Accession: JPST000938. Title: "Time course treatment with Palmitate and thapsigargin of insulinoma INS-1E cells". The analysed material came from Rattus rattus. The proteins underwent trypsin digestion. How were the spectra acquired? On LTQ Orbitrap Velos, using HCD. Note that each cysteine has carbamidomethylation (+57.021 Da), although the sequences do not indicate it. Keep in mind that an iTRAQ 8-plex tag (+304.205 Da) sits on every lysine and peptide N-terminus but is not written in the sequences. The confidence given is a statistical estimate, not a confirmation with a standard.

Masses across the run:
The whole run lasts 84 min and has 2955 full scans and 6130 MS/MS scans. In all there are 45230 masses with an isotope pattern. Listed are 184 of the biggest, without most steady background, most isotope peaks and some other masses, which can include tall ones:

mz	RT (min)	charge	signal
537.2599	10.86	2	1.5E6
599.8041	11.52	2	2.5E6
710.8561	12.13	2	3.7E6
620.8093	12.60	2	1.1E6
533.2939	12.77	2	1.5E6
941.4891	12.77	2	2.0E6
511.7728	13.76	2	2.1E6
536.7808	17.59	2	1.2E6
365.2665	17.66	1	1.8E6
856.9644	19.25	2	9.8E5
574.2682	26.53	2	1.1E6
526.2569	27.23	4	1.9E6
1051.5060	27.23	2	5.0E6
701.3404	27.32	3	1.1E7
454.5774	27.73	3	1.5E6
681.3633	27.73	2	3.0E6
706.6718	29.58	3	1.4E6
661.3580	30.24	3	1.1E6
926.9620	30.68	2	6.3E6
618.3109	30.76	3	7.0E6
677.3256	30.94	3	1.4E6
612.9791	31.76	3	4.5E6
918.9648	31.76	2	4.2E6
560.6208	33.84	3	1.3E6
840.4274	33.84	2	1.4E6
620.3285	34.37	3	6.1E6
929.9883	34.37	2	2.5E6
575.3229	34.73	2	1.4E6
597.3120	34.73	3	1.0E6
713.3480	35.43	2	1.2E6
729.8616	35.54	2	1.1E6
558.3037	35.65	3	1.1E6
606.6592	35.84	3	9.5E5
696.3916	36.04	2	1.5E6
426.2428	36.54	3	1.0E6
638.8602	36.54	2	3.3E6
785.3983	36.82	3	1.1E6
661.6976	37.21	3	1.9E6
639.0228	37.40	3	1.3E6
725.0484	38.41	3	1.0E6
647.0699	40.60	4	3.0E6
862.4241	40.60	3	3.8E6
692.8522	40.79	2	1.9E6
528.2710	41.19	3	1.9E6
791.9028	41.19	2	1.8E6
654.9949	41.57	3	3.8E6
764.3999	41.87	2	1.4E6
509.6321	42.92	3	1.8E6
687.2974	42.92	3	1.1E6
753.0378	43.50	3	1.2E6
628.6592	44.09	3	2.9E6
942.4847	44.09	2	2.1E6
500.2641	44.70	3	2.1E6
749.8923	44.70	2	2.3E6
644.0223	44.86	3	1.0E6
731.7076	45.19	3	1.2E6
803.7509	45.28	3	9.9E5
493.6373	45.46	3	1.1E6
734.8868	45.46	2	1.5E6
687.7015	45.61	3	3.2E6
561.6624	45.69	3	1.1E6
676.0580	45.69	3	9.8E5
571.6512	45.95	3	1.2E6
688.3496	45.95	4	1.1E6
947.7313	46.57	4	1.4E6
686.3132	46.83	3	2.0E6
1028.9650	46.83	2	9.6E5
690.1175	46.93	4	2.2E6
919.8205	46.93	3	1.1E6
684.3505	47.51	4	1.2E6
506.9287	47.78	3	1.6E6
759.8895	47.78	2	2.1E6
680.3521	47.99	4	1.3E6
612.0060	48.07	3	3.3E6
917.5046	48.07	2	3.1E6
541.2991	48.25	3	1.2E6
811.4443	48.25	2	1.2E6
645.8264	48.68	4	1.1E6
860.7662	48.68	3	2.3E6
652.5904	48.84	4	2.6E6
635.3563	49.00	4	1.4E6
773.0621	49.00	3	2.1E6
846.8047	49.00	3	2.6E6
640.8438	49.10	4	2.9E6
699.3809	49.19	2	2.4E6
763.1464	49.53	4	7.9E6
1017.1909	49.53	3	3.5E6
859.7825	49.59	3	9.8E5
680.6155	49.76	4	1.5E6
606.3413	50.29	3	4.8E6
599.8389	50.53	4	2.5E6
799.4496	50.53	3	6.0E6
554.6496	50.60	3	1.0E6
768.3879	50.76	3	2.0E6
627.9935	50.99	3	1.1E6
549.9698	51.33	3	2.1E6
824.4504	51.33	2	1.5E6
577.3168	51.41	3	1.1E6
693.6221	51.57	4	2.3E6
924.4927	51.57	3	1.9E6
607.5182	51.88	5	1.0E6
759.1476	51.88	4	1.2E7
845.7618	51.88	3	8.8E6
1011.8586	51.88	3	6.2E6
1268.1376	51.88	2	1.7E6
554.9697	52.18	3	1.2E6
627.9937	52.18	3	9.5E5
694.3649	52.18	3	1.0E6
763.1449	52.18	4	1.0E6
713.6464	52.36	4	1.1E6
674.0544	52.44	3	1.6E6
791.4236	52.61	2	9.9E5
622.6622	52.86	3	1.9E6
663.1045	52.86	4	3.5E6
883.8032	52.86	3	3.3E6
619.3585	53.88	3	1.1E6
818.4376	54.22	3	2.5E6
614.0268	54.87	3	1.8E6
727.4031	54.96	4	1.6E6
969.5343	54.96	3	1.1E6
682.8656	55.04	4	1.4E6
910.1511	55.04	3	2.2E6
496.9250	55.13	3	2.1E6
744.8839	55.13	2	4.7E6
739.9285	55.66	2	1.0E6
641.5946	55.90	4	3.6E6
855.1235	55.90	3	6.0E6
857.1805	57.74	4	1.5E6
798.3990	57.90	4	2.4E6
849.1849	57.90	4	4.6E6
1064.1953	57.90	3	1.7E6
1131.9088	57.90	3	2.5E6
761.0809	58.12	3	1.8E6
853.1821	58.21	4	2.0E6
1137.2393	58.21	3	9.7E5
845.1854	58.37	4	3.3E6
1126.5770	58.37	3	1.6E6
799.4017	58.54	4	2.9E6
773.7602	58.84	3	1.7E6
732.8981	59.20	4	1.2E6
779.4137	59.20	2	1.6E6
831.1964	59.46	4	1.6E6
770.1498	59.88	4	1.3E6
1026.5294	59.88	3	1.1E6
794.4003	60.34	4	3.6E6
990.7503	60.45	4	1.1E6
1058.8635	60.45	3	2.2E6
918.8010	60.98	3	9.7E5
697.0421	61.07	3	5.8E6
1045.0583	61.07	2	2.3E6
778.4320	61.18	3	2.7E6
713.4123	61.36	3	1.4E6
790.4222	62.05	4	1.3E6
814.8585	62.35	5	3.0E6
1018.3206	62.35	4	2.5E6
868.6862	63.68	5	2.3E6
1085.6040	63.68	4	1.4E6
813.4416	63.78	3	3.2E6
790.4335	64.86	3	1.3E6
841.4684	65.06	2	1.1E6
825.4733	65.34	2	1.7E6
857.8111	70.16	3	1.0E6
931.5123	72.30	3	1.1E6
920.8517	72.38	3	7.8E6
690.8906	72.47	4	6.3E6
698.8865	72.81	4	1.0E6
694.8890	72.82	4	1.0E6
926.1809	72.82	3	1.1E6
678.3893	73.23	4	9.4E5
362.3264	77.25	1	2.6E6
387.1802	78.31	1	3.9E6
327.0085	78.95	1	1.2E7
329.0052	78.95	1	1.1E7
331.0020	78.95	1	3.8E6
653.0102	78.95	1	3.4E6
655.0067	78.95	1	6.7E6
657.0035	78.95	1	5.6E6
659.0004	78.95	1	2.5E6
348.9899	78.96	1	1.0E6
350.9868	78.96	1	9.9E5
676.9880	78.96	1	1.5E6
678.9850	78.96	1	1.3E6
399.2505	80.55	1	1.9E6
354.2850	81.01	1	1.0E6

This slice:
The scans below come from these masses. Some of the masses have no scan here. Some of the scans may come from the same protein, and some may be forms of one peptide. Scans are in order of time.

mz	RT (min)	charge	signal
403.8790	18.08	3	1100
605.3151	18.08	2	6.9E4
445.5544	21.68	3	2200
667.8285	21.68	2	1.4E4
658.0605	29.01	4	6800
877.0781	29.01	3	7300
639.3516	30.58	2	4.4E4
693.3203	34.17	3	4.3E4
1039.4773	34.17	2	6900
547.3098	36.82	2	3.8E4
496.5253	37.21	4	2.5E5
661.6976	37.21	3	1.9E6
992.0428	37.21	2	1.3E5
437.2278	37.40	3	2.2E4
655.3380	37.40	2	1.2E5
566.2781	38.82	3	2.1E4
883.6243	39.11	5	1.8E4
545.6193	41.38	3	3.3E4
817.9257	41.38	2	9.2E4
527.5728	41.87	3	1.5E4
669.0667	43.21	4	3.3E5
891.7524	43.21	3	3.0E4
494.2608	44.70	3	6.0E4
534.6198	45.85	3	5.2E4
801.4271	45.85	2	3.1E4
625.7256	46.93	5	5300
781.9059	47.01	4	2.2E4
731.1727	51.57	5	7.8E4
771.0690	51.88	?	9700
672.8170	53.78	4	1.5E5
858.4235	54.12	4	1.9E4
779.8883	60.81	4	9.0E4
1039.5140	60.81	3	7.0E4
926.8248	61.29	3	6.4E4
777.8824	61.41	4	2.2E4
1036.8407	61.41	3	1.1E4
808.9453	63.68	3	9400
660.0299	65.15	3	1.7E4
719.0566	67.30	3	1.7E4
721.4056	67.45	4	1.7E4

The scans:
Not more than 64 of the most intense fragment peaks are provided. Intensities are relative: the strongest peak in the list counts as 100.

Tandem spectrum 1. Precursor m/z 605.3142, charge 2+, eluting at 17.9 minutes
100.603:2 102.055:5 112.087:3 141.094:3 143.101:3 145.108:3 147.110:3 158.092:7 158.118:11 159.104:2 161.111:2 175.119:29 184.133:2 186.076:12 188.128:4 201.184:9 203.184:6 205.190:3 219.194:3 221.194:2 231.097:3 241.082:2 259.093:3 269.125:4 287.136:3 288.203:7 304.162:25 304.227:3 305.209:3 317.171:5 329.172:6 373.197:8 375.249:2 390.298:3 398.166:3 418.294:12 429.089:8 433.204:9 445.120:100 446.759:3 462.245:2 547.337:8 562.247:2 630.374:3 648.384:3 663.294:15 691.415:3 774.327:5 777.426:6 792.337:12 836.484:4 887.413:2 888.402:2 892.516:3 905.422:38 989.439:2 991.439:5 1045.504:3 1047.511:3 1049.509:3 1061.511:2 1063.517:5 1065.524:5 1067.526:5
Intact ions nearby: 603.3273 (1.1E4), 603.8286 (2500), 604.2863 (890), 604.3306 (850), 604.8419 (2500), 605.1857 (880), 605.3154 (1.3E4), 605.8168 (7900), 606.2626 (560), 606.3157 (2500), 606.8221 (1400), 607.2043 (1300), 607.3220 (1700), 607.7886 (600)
Fragment assignments: 175.119 = y1+ +R, 304.162 = y2+ +E, 433.204 = y3+ +E, 562.247 = y4+ +E, 663.294 = y5+ +T, 792.337 = y6+ +E, 418.294 = b1+ +L, 547.337 = b2+ +E, 648.384 = b3+ +T, 777.426 = b4+ +E, 158.092 = y1-NH3+, 287.136 = y2-NH3+, 774.327 = y6-H2O+, 630.374 = b3-H2O+, 390.298 = a1+, 102.055 = imm E, 112.087 = imm R-NH3, 305.209 = cleaved tag
Call: LETEEER (almost certain, 99%)
Protein: Beta-adrenergic receptor kinase 1 (Grk2, P26817, Rattus norvegicus)

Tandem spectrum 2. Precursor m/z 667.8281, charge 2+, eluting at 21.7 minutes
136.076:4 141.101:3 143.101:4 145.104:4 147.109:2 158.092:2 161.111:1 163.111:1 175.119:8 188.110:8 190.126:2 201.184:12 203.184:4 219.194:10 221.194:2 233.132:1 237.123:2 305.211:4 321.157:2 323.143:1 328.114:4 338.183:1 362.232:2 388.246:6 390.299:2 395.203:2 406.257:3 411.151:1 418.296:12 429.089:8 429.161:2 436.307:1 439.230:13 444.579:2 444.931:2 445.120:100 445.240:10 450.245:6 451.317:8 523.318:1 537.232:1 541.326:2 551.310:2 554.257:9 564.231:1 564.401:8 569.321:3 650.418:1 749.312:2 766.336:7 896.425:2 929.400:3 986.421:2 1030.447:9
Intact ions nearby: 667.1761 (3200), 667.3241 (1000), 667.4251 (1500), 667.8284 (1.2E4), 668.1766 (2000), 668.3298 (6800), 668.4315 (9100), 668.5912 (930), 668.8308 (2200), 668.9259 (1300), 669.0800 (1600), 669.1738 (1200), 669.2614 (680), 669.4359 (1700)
Fragment assignments: 175.119 = y1+ +R, 338.183 = y2+ +Y, 439.230 = y3+ +T, 554.257 = y4+ +D, 766.336 = y6+ +PD, 929.400 = y7+ +Y, 406.257 = b1+ +T, 569.321 = b2+ +Y, 896.425 = b5+ +PDD, 158.092 = y1-NH3+, 321.157 = y2-NH3+, 537.232 = y4-NH3+, 749.312 = y6-NH3+, 551.310 = b2-H2O+, 541.326 = a2+, 328.114 = internal-PDD, 429.161 = internal-PDDT, 136.076 = imm Y, 305.211 = cleaved tag
Call: TYPDDTYR (almost certain, 99%)
Protein: Nuclear receptor subfamily 2 group C member 1 (Nr2c1, Q8VIJ4, Rattus norvegicus)

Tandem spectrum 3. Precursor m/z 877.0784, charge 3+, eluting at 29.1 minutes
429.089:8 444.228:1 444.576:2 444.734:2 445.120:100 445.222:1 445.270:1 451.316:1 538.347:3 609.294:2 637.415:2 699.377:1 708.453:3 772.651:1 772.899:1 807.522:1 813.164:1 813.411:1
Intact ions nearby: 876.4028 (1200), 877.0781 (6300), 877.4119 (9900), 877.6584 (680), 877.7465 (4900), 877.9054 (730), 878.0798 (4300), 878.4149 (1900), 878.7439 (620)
Fragment assignments: 451.316 = y1+ +K, 538.347 = y2+ +S, 637.415 = y3+ +V, 708.453 = y4+ +A, 807.522 = y5+ +V, 609.294 = b3+ +CGS
Call: CGSPSDSSTSEM[+15.9949]M[+15.9949]EVAVSK (highly likely, 90%)
Protein: RAC-beta serine/threonine-protein kinase (Akt2, P47197, Rattus norvegicus)

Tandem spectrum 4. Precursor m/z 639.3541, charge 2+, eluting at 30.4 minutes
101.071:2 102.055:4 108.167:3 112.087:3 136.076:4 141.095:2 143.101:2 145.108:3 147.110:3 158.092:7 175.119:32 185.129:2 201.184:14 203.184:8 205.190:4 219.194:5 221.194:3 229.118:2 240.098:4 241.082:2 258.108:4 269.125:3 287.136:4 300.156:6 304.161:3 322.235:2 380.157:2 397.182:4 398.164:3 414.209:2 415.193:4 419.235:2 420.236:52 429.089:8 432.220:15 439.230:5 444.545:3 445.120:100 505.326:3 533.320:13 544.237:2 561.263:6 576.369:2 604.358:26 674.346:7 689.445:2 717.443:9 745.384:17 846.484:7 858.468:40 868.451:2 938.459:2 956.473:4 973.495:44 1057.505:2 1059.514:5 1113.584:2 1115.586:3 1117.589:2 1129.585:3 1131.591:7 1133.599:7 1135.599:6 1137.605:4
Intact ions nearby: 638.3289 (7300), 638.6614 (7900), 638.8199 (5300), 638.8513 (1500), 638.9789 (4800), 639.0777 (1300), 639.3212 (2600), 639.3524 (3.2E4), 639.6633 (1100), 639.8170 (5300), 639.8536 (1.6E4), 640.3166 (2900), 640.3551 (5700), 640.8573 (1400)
Fragment assignments: 175.119 = y1+ +R, 304.161 = y2+ +E, 432.220 = y3+ +Q, 561.263 = y4+ +E, 674.346 = y5+ +I, 745.384 = y6+ +A, 858.468 = y7+ +I, 420.236 = b1+ +D, 533.320 = b2+ +I, 604.358 = b3+ +A, 717.443 = b4+ +I, 846.484 = b5+ +E, 158.092 = y1-NH3+, 287.136 = y2-NH3+, 414.209 = y3-H2O+, 415.193 = y3-NH3+, 544.237 = y4-NH3+, 505.326 = a2+, 576.369 = a3+, 689.445 = a4+, 185.129 = internal-IA, 240.098 = internal-EQ-H2O, 258.108 = internal-EQ, 101.071 = imm Q, 102.055 = imm E, 112.087 = imm R-NH3
Call: DIAIEQER (almost certain, 99%)
Protein: Protein-tyrosine kinase 2-beta (Ptk2b, P70600, Rattus norvegicus)

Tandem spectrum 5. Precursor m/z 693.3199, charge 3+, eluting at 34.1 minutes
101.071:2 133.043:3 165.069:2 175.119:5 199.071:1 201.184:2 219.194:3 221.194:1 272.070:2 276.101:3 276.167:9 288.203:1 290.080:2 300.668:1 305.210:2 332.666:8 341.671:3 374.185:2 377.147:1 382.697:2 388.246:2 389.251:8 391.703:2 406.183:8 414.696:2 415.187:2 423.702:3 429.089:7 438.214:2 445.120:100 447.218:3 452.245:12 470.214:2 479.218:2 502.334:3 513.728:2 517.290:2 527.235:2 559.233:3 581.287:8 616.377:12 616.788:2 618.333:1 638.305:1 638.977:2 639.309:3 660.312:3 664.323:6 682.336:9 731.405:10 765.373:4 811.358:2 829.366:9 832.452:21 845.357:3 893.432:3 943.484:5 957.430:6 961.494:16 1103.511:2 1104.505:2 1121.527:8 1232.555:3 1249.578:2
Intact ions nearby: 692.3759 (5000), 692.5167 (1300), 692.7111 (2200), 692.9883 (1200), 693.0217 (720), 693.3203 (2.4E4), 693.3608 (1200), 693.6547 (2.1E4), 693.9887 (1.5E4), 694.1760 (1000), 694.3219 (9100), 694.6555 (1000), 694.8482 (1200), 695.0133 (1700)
Fragment assignments: 175.119 = y1+ +R, 276.167 = y2+ +T, 389.251 = y3+ +I, 502.334 = y4+ +L, 616.377 = y5+ +N, 731.405 = y6+ +D, 832.452 = y7+ +T, 961.494 = y8+ +E, 1121.527 = y9+ +C, 1249.578 = y10+ +Q, 452.245 = b1+ +M[+15.9949], 581.287 = b2+ +E, 682.336 = b3+ +T, 829.366 = b4+ +M[+15.9949], 957.430 = b5+ +Q, 943.484 = y8-H2O+, 1103.511 = y9-H2O+, 1104.505 = y9-NH3+, 1232.555 = y10-NH3+, 616.788 = y10-NH3++, 517.290 = b2-CH4SO+, 618.333 = b3-CH4SO+, 664.323 = b3-H2O+, 765.373 = b4-CH4SO+, 811.358 = b4-H2O+, 893.432 = b5-CH4SO+, 272.070 = internal-CE-H2O, 276.101 = internal-M[+15.9949]Q, 290.080 = internal-CE, 377.147 = internal-TM[+15.9949]Q, 101.071 = imm Q, 133.043 = imm C(cam), 305.210 = cleaved tag
Call: M[+15.9949]ETM[+15.9949]QCETDNLITR (almost certain, 99%)
Protein: A-kinase anchoring protein 9 (Akap9, A0A0G2K548, Rattus norvegicus)

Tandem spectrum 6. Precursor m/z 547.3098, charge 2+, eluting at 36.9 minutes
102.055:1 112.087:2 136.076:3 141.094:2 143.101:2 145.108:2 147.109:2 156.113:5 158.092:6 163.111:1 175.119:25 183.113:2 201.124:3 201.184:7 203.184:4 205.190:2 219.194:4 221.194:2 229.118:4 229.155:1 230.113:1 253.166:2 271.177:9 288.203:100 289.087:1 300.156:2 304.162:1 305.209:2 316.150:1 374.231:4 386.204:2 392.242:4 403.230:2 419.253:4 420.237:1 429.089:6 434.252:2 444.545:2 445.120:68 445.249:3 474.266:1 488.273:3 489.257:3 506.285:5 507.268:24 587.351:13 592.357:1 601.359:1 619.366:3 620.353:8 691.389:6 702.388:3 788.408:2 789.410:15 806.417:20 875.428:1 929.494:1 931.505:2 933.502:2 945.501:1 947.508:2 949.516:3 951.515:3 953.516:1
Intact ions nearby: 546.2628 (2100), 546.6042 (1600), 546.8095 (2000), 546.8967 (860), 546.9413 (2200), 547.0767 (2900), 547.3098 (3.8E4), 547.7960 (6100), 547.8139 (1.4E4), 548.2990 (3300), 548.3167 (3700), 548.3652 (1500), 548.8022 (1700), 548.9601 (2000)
Fragment assignments: 175.119 = y1+ +R, 288.203 = y2+ +L, 403.230 = y3+ +D, 474.266 = y4+ +A, 587.351 = y5+ +L, 392.242 = b1+ +S, 507.268 = b2+ +D, 620.353 = b3+ +L, 691.389 = b4+ +A, 806.417 = b5+ +D, 158.092 = y1-NH3+, 271.177 = y2-NH3+, 386.204 = y3-NH3+, 489.257 = b2-H2O+, 788.408 = b5-H2O+, 592.357 = a3+, 201.124 = internal-DL-CO, 229.118 = internal-DL, 300.156 = internal-DLA, 112.087 = imm R-NH3, 305.209 = cleaved tag
Call: SDLADLR (more likely than not, 80%); SDIADIR (less likely, 15%)
Mass alone cannot separate the I and L versions.
Protein: Ras-related protein Rab-43 (Rab43, Q53B90, Rattus norvegicus)

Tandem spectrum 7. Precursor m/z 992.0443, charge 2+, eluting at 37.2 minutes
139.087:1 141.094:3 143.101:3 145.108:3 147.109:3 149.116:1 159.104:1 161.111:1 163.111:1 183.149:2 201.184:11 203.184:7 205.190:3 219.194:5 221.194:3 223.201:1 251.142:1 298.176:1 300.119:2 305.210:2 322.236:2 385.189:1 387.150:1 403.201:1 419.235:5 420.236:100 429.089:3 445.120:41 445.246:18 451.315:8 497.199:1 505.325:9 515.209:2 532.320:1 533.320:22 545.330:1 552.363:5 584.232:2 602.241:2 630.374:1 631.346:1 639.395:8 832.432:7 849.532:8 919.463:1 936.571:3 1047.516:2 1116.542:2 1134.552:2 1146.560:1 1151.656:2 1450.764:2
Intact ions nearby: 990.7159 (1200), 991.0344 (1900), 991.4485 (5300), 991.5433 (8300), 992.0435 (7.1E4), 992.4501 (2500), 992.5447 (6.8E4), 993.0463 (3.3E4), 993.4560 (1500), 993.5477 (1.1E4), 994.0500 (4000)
Fragment assignments: 451.315 = y1+ +K, 552.363 = y2+ +T, 639.395 = y3+ +S, 849.532 = y5+ +PI, 936.571 = y6+ +S, 1151.656 = y8+ +SQ, 1450.764 = y11+ +PSD, 420.236 = b1+ +D, 533.320 = b2+ +I, 630.374 = b3+ +P, 832.432 = b5+ +SD, 919.463 = b6+ +S, 1047.516 = b7+ +Q, 1134.552 = b8+ +S, 1116.542 = b8-H2O+, 505.325 = a2+, 298.176 = internal-IPS, 300.119 = internal-PSD, 387.150 = internal-PSDS, 515.209 = internal-PSDSQ, 602.241 = internal-PSDSQS, 305.210 = cleaved tag
Call: DIPSDSQSPISTK (almost certain, 99%)
Protein: Myb-binding protein 1A (Mybbp1a, O35821, Rattus norvegicus)

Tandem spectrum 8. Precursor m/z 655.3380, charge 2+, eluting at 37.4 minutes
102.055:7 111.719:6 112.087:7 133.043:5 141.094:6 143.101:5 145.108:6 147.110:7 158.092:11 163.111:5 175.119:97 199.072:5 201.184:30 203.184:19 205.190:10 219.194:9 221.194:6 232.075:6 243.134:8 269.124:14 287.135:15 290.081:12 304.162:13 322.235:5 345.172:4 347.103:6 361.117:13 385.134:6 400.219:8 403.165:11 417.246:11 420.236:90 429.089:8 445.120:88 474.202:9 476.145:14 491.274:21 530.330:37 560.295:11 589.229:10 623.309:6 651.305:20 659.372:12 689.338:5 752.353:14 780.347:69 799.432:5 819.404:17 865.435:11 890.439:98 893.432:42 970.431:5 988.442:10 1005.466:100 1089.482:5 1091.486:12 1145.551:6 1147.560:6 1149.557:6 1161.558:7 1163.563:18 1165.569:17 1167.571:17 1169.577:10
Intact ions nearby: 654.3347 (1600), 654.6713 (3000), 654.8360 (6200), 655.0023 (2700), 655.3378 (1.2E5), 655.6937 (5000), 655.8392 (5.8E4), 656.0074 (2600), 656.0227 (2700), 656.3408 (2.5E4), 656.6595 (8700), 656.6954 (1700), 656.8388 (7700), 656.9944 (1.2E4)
Fragment assignments: 175.119 = y1+ +R, 304.162 = y2+ +E, 417.246 = y3+ +I, 530.330 = y4+ +L, 659.372 = y5+ +E, 819.404 = y6+ +C, 890.439 = y7+ +A, 420.236 = b1+ +D, 491.274 = b2+ +A, 651.305 = b3+ +C, 780.347 = b4+ +E, 893.432 = b5+ +L, 158.092 = y1-NH3+, 287.135 = y2-NH3+, 400.219 = y3-NH3+, 623.309 = a3+, 752.353 = a4+, 865.435 = a5+, 232.075 = internal-AC, 243.134 = internal-EL, 290.081 = internal-CE, 361.117 = internal-ACE, 403.165 = internal-CEL, 474.202 = internal-ACEL, 102.055 = imm E, 112.087 = imm R-NH3, 133.043 = imm C(cam)
Call: DACELIER (almost certain, 99%)
Protein: Translation machinery-associated protein 16 (Tma16, A0ABK0L7W5, Rattus norvegicus)

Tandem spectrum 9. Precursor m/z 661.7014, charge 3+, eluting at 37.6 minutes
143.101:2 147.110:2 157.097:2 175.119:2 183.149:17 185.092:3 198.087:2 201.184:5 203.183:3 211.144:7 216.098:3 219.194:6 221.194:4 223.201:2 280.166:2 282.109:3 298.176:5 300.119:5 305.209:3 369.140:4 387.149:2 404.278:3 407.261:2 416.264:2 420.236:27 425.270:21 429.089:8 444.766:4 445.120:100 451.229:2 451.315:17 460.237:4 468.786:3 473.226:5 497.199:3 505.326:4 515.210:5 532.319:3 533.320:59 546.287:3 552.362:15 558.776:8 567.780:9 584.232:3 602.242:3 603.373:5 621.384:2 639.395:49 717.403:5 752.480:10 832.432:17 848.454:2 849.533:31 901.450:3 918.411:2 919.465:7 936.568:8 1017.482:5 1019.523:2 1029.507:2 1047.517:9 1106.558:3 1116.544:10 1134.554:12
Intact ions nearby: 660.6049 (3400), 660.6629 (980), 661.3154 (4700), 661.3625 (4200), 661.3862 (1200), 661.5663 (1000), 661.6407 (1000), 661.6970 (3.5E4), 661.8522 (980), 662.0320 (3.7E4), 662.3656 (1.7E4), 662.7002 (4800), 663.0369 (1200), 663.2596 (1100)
The same neutral mass as scan 7, in a different charge state and at about the same time. The peaks in common include scan 7's b6+, b7+, b8+, y1+, y2+, y3+, y5+ and y6+.
Fragment assignments: 451.315 = y1+ +K, 552.362 = y2+ +T, 639.395 = y3+ +S, 752.480 = y4+ +I, 849.533 = y5+ +P, 425.270 = y5++, 936.568 = y6+ +S, 468.786 = y6++, 420.236 = b1+ +D, 533.320 = b2+ +I, 717.403 = b4+ +PS, 832.432 = b5+ +D, 919.465 = b6+ +S, 1047.517 = b7+ +Q, 1134.554 = b8+ +S, 621.384 = y3-H2O+, 416.264 = y5-H2O++, 901.450 = b6-H2O+, 1029.507 = b7-H2O+, 1116.544 = b8-H2O+, 505.326 = a2+, 1019.523 = a7+, 1106.558 = a8+, 157.097 = internal-PS-CO, 183.149 = internal-IP-CO, 185.092 = internal-PS, 198.087 = internal-SQ-H2O, 211.144 = internal-IP, 216.098 = internal-SQ, 280.166 = internal-IPS-H2O, 282.109 = internal-PSD-H2O, 298.176 = internal-IPS, 300.119 = internal-PSD, 387.149 = internal-PSDS, 515.210 = internal-PSDSQ, 602.242 = internal-PSDSQS, 305.209 = cleaved tag
Call: DIPSDSQSPISTK (almost certain, 99%)
Protein: Myb-binding protein 1A (Mybbp1a, O35821, Rattus norvegicus)

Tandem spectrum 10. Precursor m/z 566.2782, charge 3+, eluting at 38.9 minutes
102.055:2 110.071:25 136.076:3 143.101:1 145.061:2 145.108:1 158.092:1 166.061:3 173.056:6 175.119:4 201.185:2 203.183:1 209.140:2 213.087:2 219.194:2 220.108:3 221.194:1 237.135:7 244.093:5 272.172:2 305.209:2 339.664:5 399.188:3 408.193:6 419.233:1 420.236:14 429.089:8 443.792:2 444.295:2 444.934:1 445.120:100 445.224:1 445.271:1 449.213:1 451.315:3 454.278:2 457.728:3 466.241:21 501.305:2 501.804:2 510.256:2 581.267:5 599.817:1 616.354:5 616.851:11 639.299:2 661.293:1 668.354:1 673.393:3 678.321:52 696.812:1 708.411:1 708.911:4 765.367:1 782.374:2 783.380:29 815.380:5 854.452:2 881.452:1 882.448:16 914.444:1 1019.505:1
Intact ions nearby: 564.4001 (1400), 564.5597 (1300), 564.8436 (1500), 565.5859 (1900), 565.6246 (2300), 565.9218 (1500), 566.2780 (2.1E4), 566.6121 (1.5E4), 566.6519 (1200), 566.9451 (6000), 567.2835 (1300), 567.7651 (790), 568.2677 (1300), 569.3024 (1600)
Fragment assignments: 175.119 = y1+ +R, 466.241 = y4+ +YGA, 581.267 = y5+ +D, 678.321 = y6+ +P, 339.664 = y6++, 815.380 = y7+ +H, 408.193 = y7++, 914.444 = y8+ +V, 457.728 = y8++, 639.299 = y11++ +FTD, 420.236 = b1+ +N[+0.9840], 668.354 = b3+ +FT, 783.380 = b4+ +D, 882.448 = b5+ +V, 1019.505 = b6+ +H, 510.256 = b6++, 158.092 = y1-NH3+, 449.213 = y4-NH3+, 661.293 = y6-NH3+, 399.188 = y7-H2O++, 765.367 = b4-H2O+, 854.452 = a5+, 209.140 = internal-VH-CO, 213.087 = internal-PD, 237.135 = internal-VH, 110.071 = imm H, 136.076 = imm Y, 305.209 = cleaved tag
Call: N[+0.9840]FTDVHPDYGAR (almost certain, 99%)
Protein: Catalase (Cat, P04762, Rattus norvegicus)

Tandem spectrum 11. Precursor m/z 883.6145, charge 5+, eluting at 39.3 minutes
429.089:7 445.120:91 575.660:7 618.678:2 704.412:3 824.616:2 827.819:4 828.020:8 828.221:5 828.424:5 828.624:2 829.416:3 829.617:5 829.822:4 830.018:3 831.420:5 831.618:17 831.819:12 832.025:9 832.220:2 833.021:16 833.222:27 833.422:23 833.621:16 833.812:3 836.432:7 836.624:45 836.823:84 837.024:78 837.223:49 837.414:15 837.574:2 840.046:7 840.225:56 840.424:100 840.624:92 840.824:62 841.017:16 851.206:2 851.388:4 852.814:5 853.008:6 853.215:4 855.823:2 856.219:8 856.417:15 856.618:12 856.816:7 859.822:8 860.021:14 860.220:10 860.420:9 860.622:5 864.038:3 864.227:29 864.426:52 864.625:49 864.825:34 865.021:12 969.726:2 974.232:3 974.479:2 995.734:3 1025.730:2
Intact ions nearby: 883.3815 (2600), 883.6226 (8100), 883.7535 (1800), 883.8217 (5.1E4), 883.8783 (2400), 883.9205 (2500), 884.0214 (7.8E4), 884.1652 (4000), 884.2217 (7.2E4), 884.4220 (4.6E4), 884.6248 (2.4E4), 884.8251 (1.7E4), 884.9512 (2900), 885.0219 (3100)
Fragment assignments: -
Call: no peptide assigned

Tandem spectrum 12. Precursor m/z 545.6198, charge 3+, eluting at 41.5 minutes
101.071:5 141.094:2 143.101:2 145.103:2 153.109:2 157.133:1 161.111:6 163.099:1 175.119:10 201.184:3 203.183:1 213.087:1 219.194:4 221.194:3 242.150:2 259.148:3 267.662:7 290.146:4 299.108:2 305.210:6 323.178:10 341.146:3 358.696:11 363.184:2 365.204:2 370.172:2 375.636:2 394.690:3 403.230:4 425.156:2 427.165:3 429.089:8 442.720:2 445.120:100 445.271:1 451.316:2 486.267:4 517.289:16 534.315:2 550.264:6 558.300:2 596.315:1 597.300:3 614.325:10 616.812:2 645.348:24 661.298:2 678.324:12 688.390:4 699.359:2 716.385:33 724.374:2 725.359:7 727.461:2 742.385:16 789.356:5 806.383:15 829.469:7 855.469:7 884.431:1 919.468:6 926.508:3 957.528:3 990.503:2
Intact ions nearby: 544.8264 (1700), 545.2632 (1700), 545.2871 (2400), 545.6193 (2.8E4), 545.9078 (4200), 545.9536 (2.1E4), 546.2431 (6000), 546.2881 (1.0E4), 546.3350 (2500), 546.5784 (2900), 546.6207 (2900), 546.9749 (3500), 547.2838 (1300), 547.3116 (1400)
Fragment assignments: 175.119 = y1+ +R, 290.146 = y2+ +D, 403.230 = y3+ +L, 550.264 = y4+ +M[+15.9949], 678.324 = y5+ +Q, 806.383 = y6+ +Q, 919.468 = y7+ +L, 990.503 = y8+ +A, 517.289 = b2+ +PD, 645.348 = b3+ +Q, 716.385 = b4+ +A, 829.469 = b5+ +L, 957.528 = b6+ +Q, 486.267 = y4-CH4SO+, 614.325 = y5-CH4SO+, 661.298 = y5-NH3+, 742.385 = y6-CH4SO+, 789.356 = y6-NH3+, 394.690 = y6-H2O++, 855.469 = y7-CH4SO+, 926.508 = y8-CH4SO+, 699.359 = b4-NH3+, 688.390 = a4+, 101.071 = imm Q, 305.210 = cleaved tag
Call: PDQALQQM[+15.9949]LDR (almost certain, 99%)
Protein: E3 ubiquitin-protein ligase MARCHF5 (Marchf5, B0BNF6, Rattus norvegicus)

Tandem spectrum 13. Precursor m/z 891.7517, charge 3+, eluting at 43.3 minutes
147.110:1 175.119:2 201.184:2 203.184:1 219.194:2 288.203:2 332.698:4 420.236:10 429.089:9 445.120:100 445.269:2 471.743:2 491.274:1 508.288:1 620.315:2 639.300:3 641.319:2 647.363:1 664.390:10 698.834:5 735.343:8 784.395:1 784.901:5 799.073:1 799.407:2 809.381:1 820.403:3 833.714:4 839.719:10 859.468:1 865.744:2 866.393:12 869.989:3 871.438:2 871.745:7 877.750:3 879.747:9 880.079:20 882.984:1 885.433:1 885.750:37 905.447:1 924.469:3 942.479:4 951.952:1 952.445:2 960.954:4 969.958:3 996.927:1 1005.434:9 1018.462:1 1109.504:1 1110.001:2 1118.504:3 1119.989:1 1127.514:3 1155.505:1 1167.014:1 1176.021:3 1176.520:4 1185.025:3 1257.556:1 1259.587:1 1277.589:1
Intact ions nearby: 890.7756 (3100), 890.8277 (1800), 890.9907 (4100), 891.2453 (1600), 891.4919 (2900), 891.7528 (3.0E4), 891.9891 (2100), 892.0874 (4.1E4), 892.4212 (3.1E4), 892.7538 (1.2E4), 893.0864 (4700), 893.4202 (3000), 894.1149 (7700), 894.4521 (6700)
Fragment assignments: 175.119 = y1+ +R, 288.203 = y2+ +L, 664.390 = y5+ +GYR, 332.698 = y5++, 942.479 = y7+ +YD, 471.743 = y7++, 1277.589 = y10+ +GYD, 639.300 = y10++, 969.958 = y16++, 1127.514 = y19++ +AED, 420.236 = b1+ +D, 491.274 = b2+ +A, 620.315 = b3+ +E, 735.343 = b4+ +D, 905.447 = b6+ +AV, 641.319 = b9++ +YGR, 698.834 = b10++ +D, 866.393 = b13++ +GYD, 1005.434 = b15++ +YD, 647.363 = y5-NH3+, 924.469 = y7-H2O+, 1259.587 = y10-H2O+, 960.954 = y16-H2O++, 1018.462 = y17-H2O++, 1118.504 = y19-H2O++, 996.927 = b15-NH3++, 1185.025 = b18-NH3++, 885.750 = p-H2O+++
Call: DAEDAVYGRDGYDYDGYRLR (almost certain, 99%)
Protein: Serine/arginine-rich splicing factor 1 (Srsf1, A0A8I6GMR8, Rattus norvegicus)

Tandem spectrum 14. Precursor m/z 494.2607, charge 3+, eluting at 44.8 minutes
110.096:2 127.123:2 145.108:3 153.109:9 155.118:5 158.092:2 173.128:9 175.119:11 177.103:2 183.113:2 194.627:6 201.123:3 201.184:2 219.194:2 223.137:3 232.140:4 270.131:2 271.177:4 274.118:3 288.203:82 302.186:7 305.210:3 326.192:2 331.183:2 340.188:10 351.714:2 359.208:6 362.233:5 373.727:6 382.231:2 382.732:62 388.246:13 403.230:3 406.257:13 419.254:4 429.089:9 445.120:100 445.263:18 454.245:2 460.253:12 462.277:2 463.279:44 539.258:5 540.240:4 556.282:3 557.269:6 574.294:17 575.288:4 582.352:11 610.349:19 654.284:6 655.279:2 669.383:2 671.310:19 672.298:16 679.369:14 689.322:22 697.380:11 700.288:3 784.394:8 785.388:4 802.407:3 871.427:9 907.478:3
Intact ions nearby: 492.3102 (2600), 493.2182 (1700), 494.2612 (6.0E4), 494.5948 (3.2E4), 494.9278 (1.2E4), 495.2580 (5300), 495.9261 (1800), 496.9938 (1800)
Fragment assignments: 175.119 = y1+ +R, 288.203 = y2+ +L, 403.230 = y3+ +D, 460.253 = y4+ +G, 574.294 = y5+ +N, 671.310 = y6+ +D[-18.0106], 784.394 = y7+ +L, 871.427 = y8+ +S, 406.257 = b1+ +T, 463.279 = b2+ +G, 610.349 = b3+ +F, 697.380 = b4+ +S, 907.478 = b6+ +LD[-18.0106], 158.092 = y1-NH3+, 271.177 = y2-NH3+, 556.282 = y5-H2O+, 557.269 = y5-NH3+, 654.284 = y6-NH3+, 679.369 = b4-H2O+, 582.352 = a3+, 669.383 = a4+, 173.128 = internal-SL-CO, 183.113 = internal-SL-H2O, 201.123 = internal-SL, 305.210 = cleaved tag, 575.288 = y5+ M+1, 655.279 = y6-NH3+ M+1, 785.388 = y7+ M+1
Call: TGFSLD[-18.0106]NGDLR (about even, 50%); TGFS[-18.0106]LDNGDLR (less likely, 35%)
Localization is not certain.
Protein: NSFL1 cofactor p47 (Nsfl1c, O35987, Rattus norvegicus)

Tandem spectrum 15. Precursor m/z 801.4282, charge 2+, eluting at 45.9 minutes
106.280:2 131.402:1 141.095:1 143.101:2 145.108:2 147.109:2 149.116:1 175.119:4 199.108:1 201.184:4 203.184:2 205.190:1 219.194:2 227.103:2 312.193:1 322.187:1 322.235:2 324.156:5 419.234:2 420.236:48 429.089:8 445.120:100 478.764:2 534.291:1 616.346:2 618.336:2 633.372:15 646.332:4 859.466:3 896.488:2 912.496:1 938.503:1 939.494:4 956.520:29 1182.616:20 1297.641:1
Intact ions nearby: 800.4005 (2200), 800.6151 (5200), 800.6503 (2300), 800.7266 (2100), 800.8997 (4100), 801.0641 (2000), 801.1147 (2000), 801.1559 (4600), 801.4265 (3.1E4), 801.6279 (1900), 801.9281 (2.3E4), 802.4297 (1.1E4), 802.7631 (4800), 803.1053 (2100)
Fragment assignments: 175.119 = y1+ +R, 322.187 = y2+ +F, 633.372 = y5+ +PLT, 859.466 = y7+ +PE, 956.520 = y8+ +P, 478.764 = y8++, 1182.616 = y10+ +PE, 420.236 = b1+ +D, 646.332 = b3+ +PE, 616.346 = y5-NH3+, 938.503 = y8-H2O+, 939.494 = y8-NH3+, 618.336 = a3+, 199.108 = internal-PE-CO, 227.103 = internal-PE, 312.193 = internal-PLT, 324.156 = internal-PEP, 534.291 = internal-PPEPL
Call: DPEPPEPLTFR (almost certain, 99%)
Protein: Protein bassoon (Bsn, O88778, Rattus norvegicus)

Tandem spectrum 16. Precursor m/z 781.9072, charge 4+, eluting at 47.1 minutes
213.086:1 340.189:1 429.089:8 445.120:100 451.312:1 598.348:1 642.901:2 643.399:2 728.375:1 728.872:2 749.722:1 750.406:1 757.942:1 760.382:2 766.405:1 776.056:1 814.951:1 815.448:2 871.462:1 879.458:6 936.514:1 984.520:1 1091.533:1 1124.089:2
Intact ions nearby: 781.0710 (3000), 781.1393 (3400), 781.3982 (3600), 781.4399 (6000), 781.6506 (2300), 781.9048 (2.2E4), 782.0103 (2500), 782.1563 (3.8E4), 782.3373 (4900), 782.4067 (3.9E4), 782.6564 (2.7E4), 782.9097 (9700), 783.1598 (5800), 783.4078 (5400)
Fragment assignments: 451.312 = y1+ +K, 642.901 = y8++, 814.951 = y11++ +DDN, 750.406 = b4+, 879.458 = b5+ +E, 1091.533 = b7+ +PD, 815.448 = b5-CH4SO+, 643.399 = y8++ M+1
Call: NIM[+15.9949]AEPDYIEDDNPELIRPQK (highly likely, 90%)
Protein: Uncharacterized protein LOC498796 (LOC498796, A6JM09, Rattus norvegicus)

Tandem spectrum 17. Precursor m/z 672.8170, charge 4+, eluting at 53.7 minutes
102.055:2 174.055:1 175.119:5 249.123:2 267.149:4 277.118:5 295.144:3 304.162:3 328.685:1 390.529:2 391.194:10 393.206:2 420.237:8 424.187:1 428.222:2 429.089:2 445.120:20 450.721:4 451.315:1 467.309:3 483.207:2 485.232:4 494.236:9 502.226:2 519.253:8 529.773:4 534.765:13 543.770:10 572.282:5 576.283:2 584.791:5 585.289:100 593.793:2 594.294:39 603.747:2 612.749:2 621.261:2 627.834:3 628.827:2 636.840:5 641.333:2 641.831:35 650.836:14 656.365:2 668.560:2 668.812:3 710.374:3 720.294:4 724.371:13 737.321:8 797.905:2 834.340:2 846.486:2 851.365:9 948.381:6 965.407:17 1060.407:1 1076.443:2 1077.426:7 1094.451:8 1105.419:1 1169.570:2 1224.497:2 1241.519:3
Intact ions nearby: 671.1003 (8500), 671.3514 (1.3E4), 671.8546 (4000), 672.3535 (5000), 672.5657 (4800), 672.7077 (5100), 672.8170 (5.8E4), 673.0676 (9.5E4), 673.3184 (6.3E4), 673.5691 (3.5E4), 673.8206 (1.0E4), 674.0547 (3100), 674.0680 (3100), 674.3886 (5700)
Fragment assignments: -
Call: no peptide assigned

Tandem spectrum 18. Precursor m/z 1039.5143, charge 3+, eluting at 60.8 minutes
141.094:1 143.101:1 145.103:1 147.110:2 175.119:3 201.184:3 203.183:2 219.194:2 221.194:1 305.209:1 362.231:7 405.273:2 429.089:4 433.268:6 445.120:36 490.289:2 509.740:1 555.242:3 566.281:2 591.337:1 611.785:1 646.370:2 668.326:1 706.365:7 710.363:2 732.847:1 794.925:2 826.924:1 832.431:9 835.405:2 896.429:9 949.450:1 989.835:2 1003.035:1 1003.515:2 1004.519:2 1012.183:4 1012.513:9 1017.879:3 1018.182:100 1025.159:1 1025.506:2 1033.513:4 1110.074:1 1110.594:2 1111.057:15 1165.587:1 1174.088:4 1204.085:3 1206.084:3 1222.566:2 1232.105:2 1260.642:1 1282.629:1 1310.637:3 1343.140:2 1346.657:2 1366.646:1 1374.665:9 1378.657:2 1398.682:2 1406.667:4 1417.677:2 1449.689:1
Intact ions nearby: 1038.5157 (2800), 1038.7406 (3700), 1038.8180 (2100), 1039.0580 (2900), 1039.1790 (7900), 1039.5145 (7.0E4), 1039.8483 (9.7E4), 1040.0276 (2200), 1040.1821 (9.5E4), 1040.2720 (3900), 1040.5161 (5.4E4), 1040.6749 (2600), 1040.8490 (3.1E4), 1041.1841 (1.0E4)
Fragment assignments: 175.119 = y1+ +R, 710.363 = y5+, 896.429 = y7+ +GE, 826.924 = y14++, 1004.519 = y17++ +LIE, 1206.084 = y20++ +ENC, 362.231 = b1+ +G, 433.268 = b2+ +A, 490.289 = b3+ +G, 591.337 = b4+ +T, 706.365 = b5+ +D, 835.405 = b6+ +E, 949.450 = b7+ +N, 1222.566 = b9+ +CL, 1003.035 = b16++, 1111.057 = b18++ +TN[+0.9840], 1204.085 = b20++ +GE, 1260.642 = b21++ +I, 646.370 = y5-CH4SO+, 832.431 = y7-CH4SO+, 794.925 = y14-CH4SO++, 1174.088 = y20-CH4SO++, 405.273 = a2+, 1018.182 = p-CH4SO+++, 1033.513 = p-H2O+++, 305.209 = cleaved tag
Call: GAGTDENCLIEILASRTN[+0.9840]GEIFQM[+15.9949]R (almost certain, 99%)
Protein: Annexin A10 (Anxa10, A0ABK0L9T9, Rattus norvegicus)

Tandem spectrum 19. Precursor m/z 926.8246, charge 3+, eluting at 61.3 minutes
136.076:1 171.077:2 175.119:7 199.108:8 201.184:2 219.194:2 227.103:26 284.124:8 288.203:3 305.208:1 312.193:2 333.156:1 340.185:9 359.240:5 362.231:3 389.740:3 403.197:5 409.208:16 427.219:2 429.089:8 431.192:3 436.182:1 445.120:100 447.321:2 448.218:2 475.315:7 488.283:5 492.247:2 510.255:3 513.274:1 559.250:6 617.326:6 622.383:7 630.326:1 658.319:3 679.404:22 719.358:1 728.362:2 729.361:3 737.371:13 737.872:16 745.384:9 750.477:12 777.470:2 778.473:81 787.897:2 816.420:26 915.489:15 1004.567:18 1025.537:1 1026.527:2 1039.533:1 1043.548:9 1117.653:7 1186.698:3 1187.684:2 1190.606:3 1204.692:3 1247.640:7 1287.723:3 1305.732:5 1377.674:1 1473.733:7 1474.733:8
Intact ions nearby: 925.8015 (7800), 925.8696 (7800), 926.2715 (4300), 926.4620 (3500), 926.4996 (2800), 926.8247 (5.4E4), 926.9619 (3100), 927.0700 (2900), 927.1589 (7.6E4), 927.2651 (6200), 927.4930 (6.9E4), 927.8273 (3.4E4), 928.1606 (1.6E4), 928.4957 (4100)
Fragment assignments: 175.119 = y1+ +R, 288.203 = y2+ +L, 359.240 = y3+ +A, 488.283 = y4+ +E, 617.326 = y5+ +E, 745.384 = y6+ +Q, 816.420 = y7+ +A, 915.489 = y8+ +V, 1043.548 = y9+ +Q, 1190.606 = y10+ +F, 1247.640 = y11+ +G, 1473.733 = y13+ +PE, 737.371 = y13++, 787.897 = y14++ +T, 362.231 = b1+ +G, 475.315 = b2+ +L, 622.383 = b3+ +F, 679.404 = b4+ +G, 778.473 = b5+ +V, 1004.567 = b7+ +PE, 1117.653 = b8+ +L, 1204.692 = b9+ +S, 1305.732 = b10+ +T, 728.362 = y6-NH3+, 1025.537 = y9-H2O+, 1026.527 = y9-NH3+, 513.274 = y9-H2O++, 1287.723 = b10-H2O+, 447.321 = a2+, 750.477 = a5+, 199.108 = internal-TP, 227.103 = internal-PE, 284.124 = internal-PEG, 333.156 = internal-GFQ, 340.185 = internal-PEL, 427.219 = internal-PELS, 431.192 = internal-PEGF, 559.250 = internal-PEGFQ, 658.319 = internal-PEGFQV, 305.208 = cleaved tag, 737.872 = y13++ M+1, 1474.733 = y13+ M+1
Call: GLFGVPELSTPEGFQVAQEEALR (almost certain, 99%)
Protein: Mitochondrial intermediate peptidase (Mipep, Q01992, Rattus norvegicus)

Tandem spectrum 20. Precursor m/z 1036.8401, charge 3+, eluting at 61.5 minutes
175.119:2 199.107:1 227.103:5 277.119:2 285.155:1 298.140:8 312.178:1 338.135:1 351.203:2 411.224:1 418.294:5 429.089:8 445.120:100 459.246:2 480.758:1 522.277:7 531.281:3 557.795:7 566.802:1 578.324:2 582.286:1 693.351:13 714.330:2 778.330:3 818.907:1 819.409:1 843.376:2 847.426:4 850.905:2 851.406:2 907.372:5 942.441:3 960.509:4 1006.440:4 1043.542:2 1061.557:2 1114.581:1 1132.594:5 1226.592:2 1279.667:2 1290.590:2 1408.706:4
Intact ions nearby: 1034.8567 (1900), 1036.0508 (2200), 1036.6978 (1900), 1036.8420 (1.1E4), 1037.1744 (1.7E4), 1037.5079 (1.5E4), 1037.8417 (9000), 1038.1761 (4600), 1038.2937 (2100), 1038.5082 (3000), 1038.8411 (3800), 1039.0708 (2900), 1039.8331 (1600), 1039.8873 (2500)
Fragment assignments: 175.119 = y1+ +R, 312.178 = y2+ +H, 459.246 = y3+ +F, 778.330 = y6+ +GM[+15.9949]D, 907.372 = y7+ +E, 1006.440 = y8+ +V, 1290.590 = y11+ +GNL, 850.905 = y15++, 418.294 = b1+ +I, 578.324 = b2+ +C, 693.351 = b3+ +D, 847.426 = b5+ +PG, 960.509 = b6+ +L, 1061.557 = b7+ +T, 1132.594 = b8+ +A, 1279.667 = b9+ +F, 1408.706 = b10+ +E, 714.330 = y6-CH4SO+, 843.376 = y7-CH4SO+, 942.441 = y8-CH4SO+, 1226.592 = y11-CH4SO+, 818.907 = y15-CH4SO++, 1043.542 = b7-H2O+, 1114.581 = b8-H2O+, 285.155 = internal-LGN, 298.140 = internal-PEA, 411.224 = internal-PEAL, 582.286 = internal-PEALGN, 819.409 = y15-CH4SO++ M+1, 851.406 = y15++ M+1
Call: ICDPGLTAFEPEALGNLVEGM[+15.9949]DFHR (almost certain, 99%)
Protein: Calcium/calmodulin-dependent protein kinase type II subunit delta (Camk2d, P15791, Rattus norvegicus)

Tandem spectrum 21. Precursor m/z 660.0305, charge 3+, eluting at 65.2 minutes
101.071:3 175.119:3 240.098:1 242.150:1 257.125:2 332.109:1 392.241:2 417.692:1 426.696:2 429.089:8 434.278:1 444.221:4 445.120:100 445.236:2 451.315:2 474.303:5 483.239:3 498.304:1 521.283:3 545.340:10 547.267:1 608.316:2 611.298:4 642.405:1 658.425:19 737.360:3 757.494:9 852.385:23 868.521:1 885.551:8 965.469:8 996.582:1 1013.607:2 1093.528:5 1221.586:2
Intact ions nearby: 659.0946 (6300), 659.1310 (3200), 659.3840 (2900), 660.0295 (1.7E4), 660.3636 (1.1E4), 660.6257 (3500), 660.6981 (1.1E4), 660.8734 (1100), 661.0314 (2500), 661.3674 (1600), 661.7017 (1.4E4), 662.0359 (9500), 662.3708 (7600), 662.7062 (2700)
Fragment assignments: 175.119 = y1+ +R, 474.303 = y4+ +SVL, 545.340 = y5+ +A, 658.425 = y6+ +I, 757.494 = y7+ +V, 885.551 = y8+ +Q, 1013.607 = y9+ +Q, 392.241 = b1+ +S, 521.283 = b2+ +E, 608.316 = b3+ +S, 737.360 = b4+ +E, 852.385 = b5+ +D, 965.469 = b6+ +L, 1093.528 = b7+ +Q, 1221.586 = b8+ +Q, 868.521 = y8-NH3+, 434.278 = y8-H2O++, 996.582 = y9-NH3+, 498.304 = y9-H2O++, 242.150 = internal-LQ, 257.125 = internal-QQ, 332.109 = internal-SED, 101.071 = imm Q
Call: SESEDLQQVIASVLR (almost certain, 99%)
Protein: Adenomatous polyposis coli protein (Apc, P70478, Rattus norvegicus)

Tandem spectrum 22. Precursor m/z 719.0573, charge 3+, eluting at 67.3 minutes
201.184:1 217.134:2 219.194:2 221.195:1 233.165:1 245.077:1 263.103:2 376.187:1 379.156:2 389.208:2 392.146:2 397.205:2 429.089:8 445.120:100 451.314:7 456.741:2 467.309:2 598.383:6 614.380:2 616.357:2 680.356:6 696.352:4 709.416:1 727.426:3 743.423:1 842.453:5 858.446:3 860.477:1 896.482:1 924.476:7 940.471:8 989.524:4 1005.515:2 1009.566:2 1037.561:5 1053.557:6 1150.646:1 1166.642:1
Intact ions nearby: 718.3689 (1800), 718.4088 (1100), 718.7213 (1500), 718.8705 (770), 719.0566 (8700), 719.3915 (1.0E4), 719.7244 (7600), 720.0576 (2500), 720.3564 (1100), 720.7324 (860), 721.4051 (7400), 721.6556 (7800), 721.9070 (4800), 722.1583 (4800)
Fragment assignments: 451.314 = y1+ +K, 598.383 = y2+ +F, 727.426 = y3+ +E, 842.453 = y4+ +D, 989.524 = y5+ +F, 696.352 = b3+ +M[+31.9898]LD, 940.471 = b5+ +PF, 1053.557 = b6+ +L, 1166.642 = b7+ +L, 709.416 = y3-H2O+, 376.187 = internal-LFD, 392.146 = internal-FDE
Call: M[+31.9898]LDPFLLFDEFK (highly likely, 85%)
Protein: Pirin (Pir, Q5M827, Rattus norvegicus)

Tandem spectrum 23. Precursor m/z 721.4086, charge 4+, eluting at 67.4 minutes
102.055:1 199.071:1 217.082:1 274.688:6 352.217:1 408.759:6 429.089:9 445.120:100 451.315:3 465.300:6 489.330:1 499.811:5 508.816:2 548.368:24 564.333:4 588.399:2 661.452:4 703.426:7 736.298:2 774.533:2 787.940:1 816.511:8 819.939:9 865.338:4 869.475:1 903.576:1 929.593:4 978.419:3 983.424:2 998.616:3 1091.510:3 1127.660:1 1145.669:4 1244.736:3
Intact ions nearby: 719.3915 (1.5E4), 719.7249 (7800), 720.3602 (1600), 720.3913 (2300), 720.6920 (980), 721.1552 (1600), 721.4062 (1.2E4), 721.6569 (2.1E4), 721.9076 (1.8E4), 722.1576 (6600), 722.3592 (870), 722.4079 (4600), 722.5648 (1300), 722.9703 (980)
Fragment assignments: 451.315 = y1+ +K, 548.368 = y2+ +P, 274.688 = y2++, 661.452 = y3+ +L, 774.533 = y4+ +I, 903.576 = y5+ +E, 819.939 = y11++, 869.475 = y12++ +V, 489.330 = b2+ +AL, 588.399 = b3+ +V, 703.426 = b4+ +D, 816.511 = b5+ +I, 929.593 = b6+ +L, 1145.669 = b8+ +SE, 1244.736 = b9+ +V, 787.940 = y11-CH4SO++, 998.616 = b7-H2O+, 1127.660 = b8-H2O+, 736.298 = internal-PESM[+15.9949]FQ, 102.055 = imm E
Call: ALVDILSEVPESM[+15.9949]FQEILPK (almost certain, 99%)
Protein: Myb-binding protein 1A (Mybbp1a, O35821, Rattus norvegicus)

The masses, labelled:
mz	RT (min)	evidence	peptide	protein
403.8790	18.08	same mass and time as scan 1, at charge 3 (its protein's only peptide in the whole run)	LETEEER	Grk2 (rests on one peptide)
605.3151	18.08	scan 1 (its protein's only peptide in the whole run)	LETEEER	Grk2 (rests on one peptide)
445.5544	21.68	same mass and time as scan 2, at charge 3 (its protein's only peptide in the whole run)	TYPDDTYR	Nr2c1 (rests on one peptide)
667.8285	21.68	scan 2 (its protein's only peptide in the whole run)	TYPDDTYR	Nr2c1 (rests on one peptide)
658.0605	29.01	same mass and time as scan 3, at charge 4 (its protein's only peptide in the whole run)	CGSPSDSSTSEM[+15.9949]M[+15.9949]EVAVSK	Akt2 (rests on one peptide)
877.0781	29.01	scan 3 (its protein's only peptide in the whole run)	CGSPSDSSTSEM[+15.9949]M[+15.9949]EVAVSK	Akt2 (rests on one peptide)
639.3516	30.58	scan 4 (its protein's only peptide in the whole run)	DIAIEQER	Ptk2b (rests on one peptide)
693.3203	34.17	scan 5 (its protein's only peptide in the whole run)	M[+15.9949]ETM[+15.9949]QCETDNLITR	Akap9 (rests on one peptide)
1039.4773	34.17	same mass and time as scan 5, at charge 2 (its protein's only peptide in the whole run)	M[+15.9949]ETM[+15.9949]QCETDNLITR	Akap9 (rests on one peptide)
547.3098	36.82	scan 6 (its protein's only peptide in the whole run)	SDLADLR (I or L uncertain)	Rab43 (rests on one peptide)
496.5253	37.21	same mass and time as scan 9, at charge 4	DIPSDSQSPISTK	Mybbp1a
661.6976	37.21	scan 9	DIPSDSQSPISTK	Mybbp1a
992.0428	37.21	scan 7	DIPSDSQSPISTK	Mybbp1a
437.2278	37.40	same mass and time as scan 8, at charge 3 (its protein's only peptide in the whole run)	DACELIER	Tma16 (rests on one peptide)
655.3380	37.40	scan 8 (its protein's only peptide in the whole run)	DACELIER	Tma16 (rests on one peptide)
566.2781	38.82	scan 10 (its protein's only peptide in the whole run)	N[+0.9840]FTDVHPDYGAR	Cat (rests on one peptide)
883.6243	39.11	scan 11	unassigned	-
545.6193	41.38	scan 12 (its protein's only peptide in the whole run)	PDQALQQM[+15.9949]LDR	Marchf5 (rests on one peptide)
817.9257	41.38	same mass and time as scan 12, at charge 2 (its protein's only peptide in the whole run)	PDQALQQM[+15.9949]LDR	Marchf5 (rests on one peptide)
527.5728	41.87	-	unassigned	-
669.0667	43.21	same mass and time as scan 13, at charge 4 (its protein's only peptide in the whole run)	DAEDAVYGRDGYDYDGYRLR	Srsf1 (rests on one peptide)
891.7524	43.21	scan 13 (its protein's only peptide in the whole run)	DAEDAVYGRDGYDYDGYRLR	Srsf1 (rests on one peptide)
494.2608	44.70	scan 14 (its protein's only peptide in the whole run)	TGFSLD[-18.0106]NGDLR (site uncertain)	Nsfl1c (rests on one peptide)
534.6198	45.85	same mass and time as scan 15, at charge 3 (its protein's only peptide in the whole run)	DPEPPEPLTFR	Bsn (rests on one peptide)
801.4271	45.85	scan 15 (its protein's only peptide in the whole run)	DPEPPEPLTFR	Bsn (rests on one peptide)
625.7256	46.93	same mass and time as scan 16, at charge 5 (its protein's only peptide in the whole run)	NIM[+15.9949]AEPDYIEDDNPELIRPQK	Uncharacterized protein LOC498796 (A6JM09) (rests on one peptide)
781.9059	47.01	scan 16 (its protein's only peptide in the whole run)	NIM[+15.9949]AEPDYIEDDNPELIRPQK	Uncharacterized protein LOC498796 (A6JM09) (rests on one peptide)
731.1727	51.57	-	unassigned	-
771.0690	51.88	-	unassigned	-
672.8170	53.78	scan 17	unassigned	-
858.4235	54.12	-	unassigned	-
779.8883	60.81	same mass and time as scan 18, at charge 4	GAGTDENCLIEILASRTN[+0.9840]GEIFQM[+15.9949]R	Anxa10
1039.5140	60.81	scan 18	GAGTDENCLIEILASRTN[+0.9840]GEIFQM[+15.9949]R	Anxa10
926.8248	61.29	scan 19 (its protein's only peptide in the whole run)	GLFGVPELSTPEGFQVAQEEALR	Mipep (rests on one peptide)
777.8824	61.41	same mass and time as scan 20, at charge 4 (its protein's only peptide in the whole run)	ICDPGLTAFEPEALGNLVEGM[+15.9949]DFHR	Camk2d (rests on one peptide)
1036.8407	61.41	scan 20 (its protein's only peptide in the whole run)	ICDPGLTAFEPEALGNLVEGM[+15.9949]DFHR	Camk2d (rests on one peptide)
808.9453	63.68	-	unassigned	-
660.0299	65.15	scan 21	SESEDLQQVIASVLR	Apc
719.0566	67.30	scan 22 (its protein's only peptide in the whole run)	M[+31.9898]LDPFLLFDEFK	Pir (rests on one peptide)
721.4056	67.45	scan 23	ALVDILSEVPESM[+15.9949]FQEILPK	Mybbp1a

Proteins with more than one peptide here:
- Scans 7, 9 and 23: 2 peptides of Myb-binding protein 1A (Mybbp1a, O35821, Rattus norvegicus). These scans cover residues 178-197 and 1159-1171 of its 1344 residues.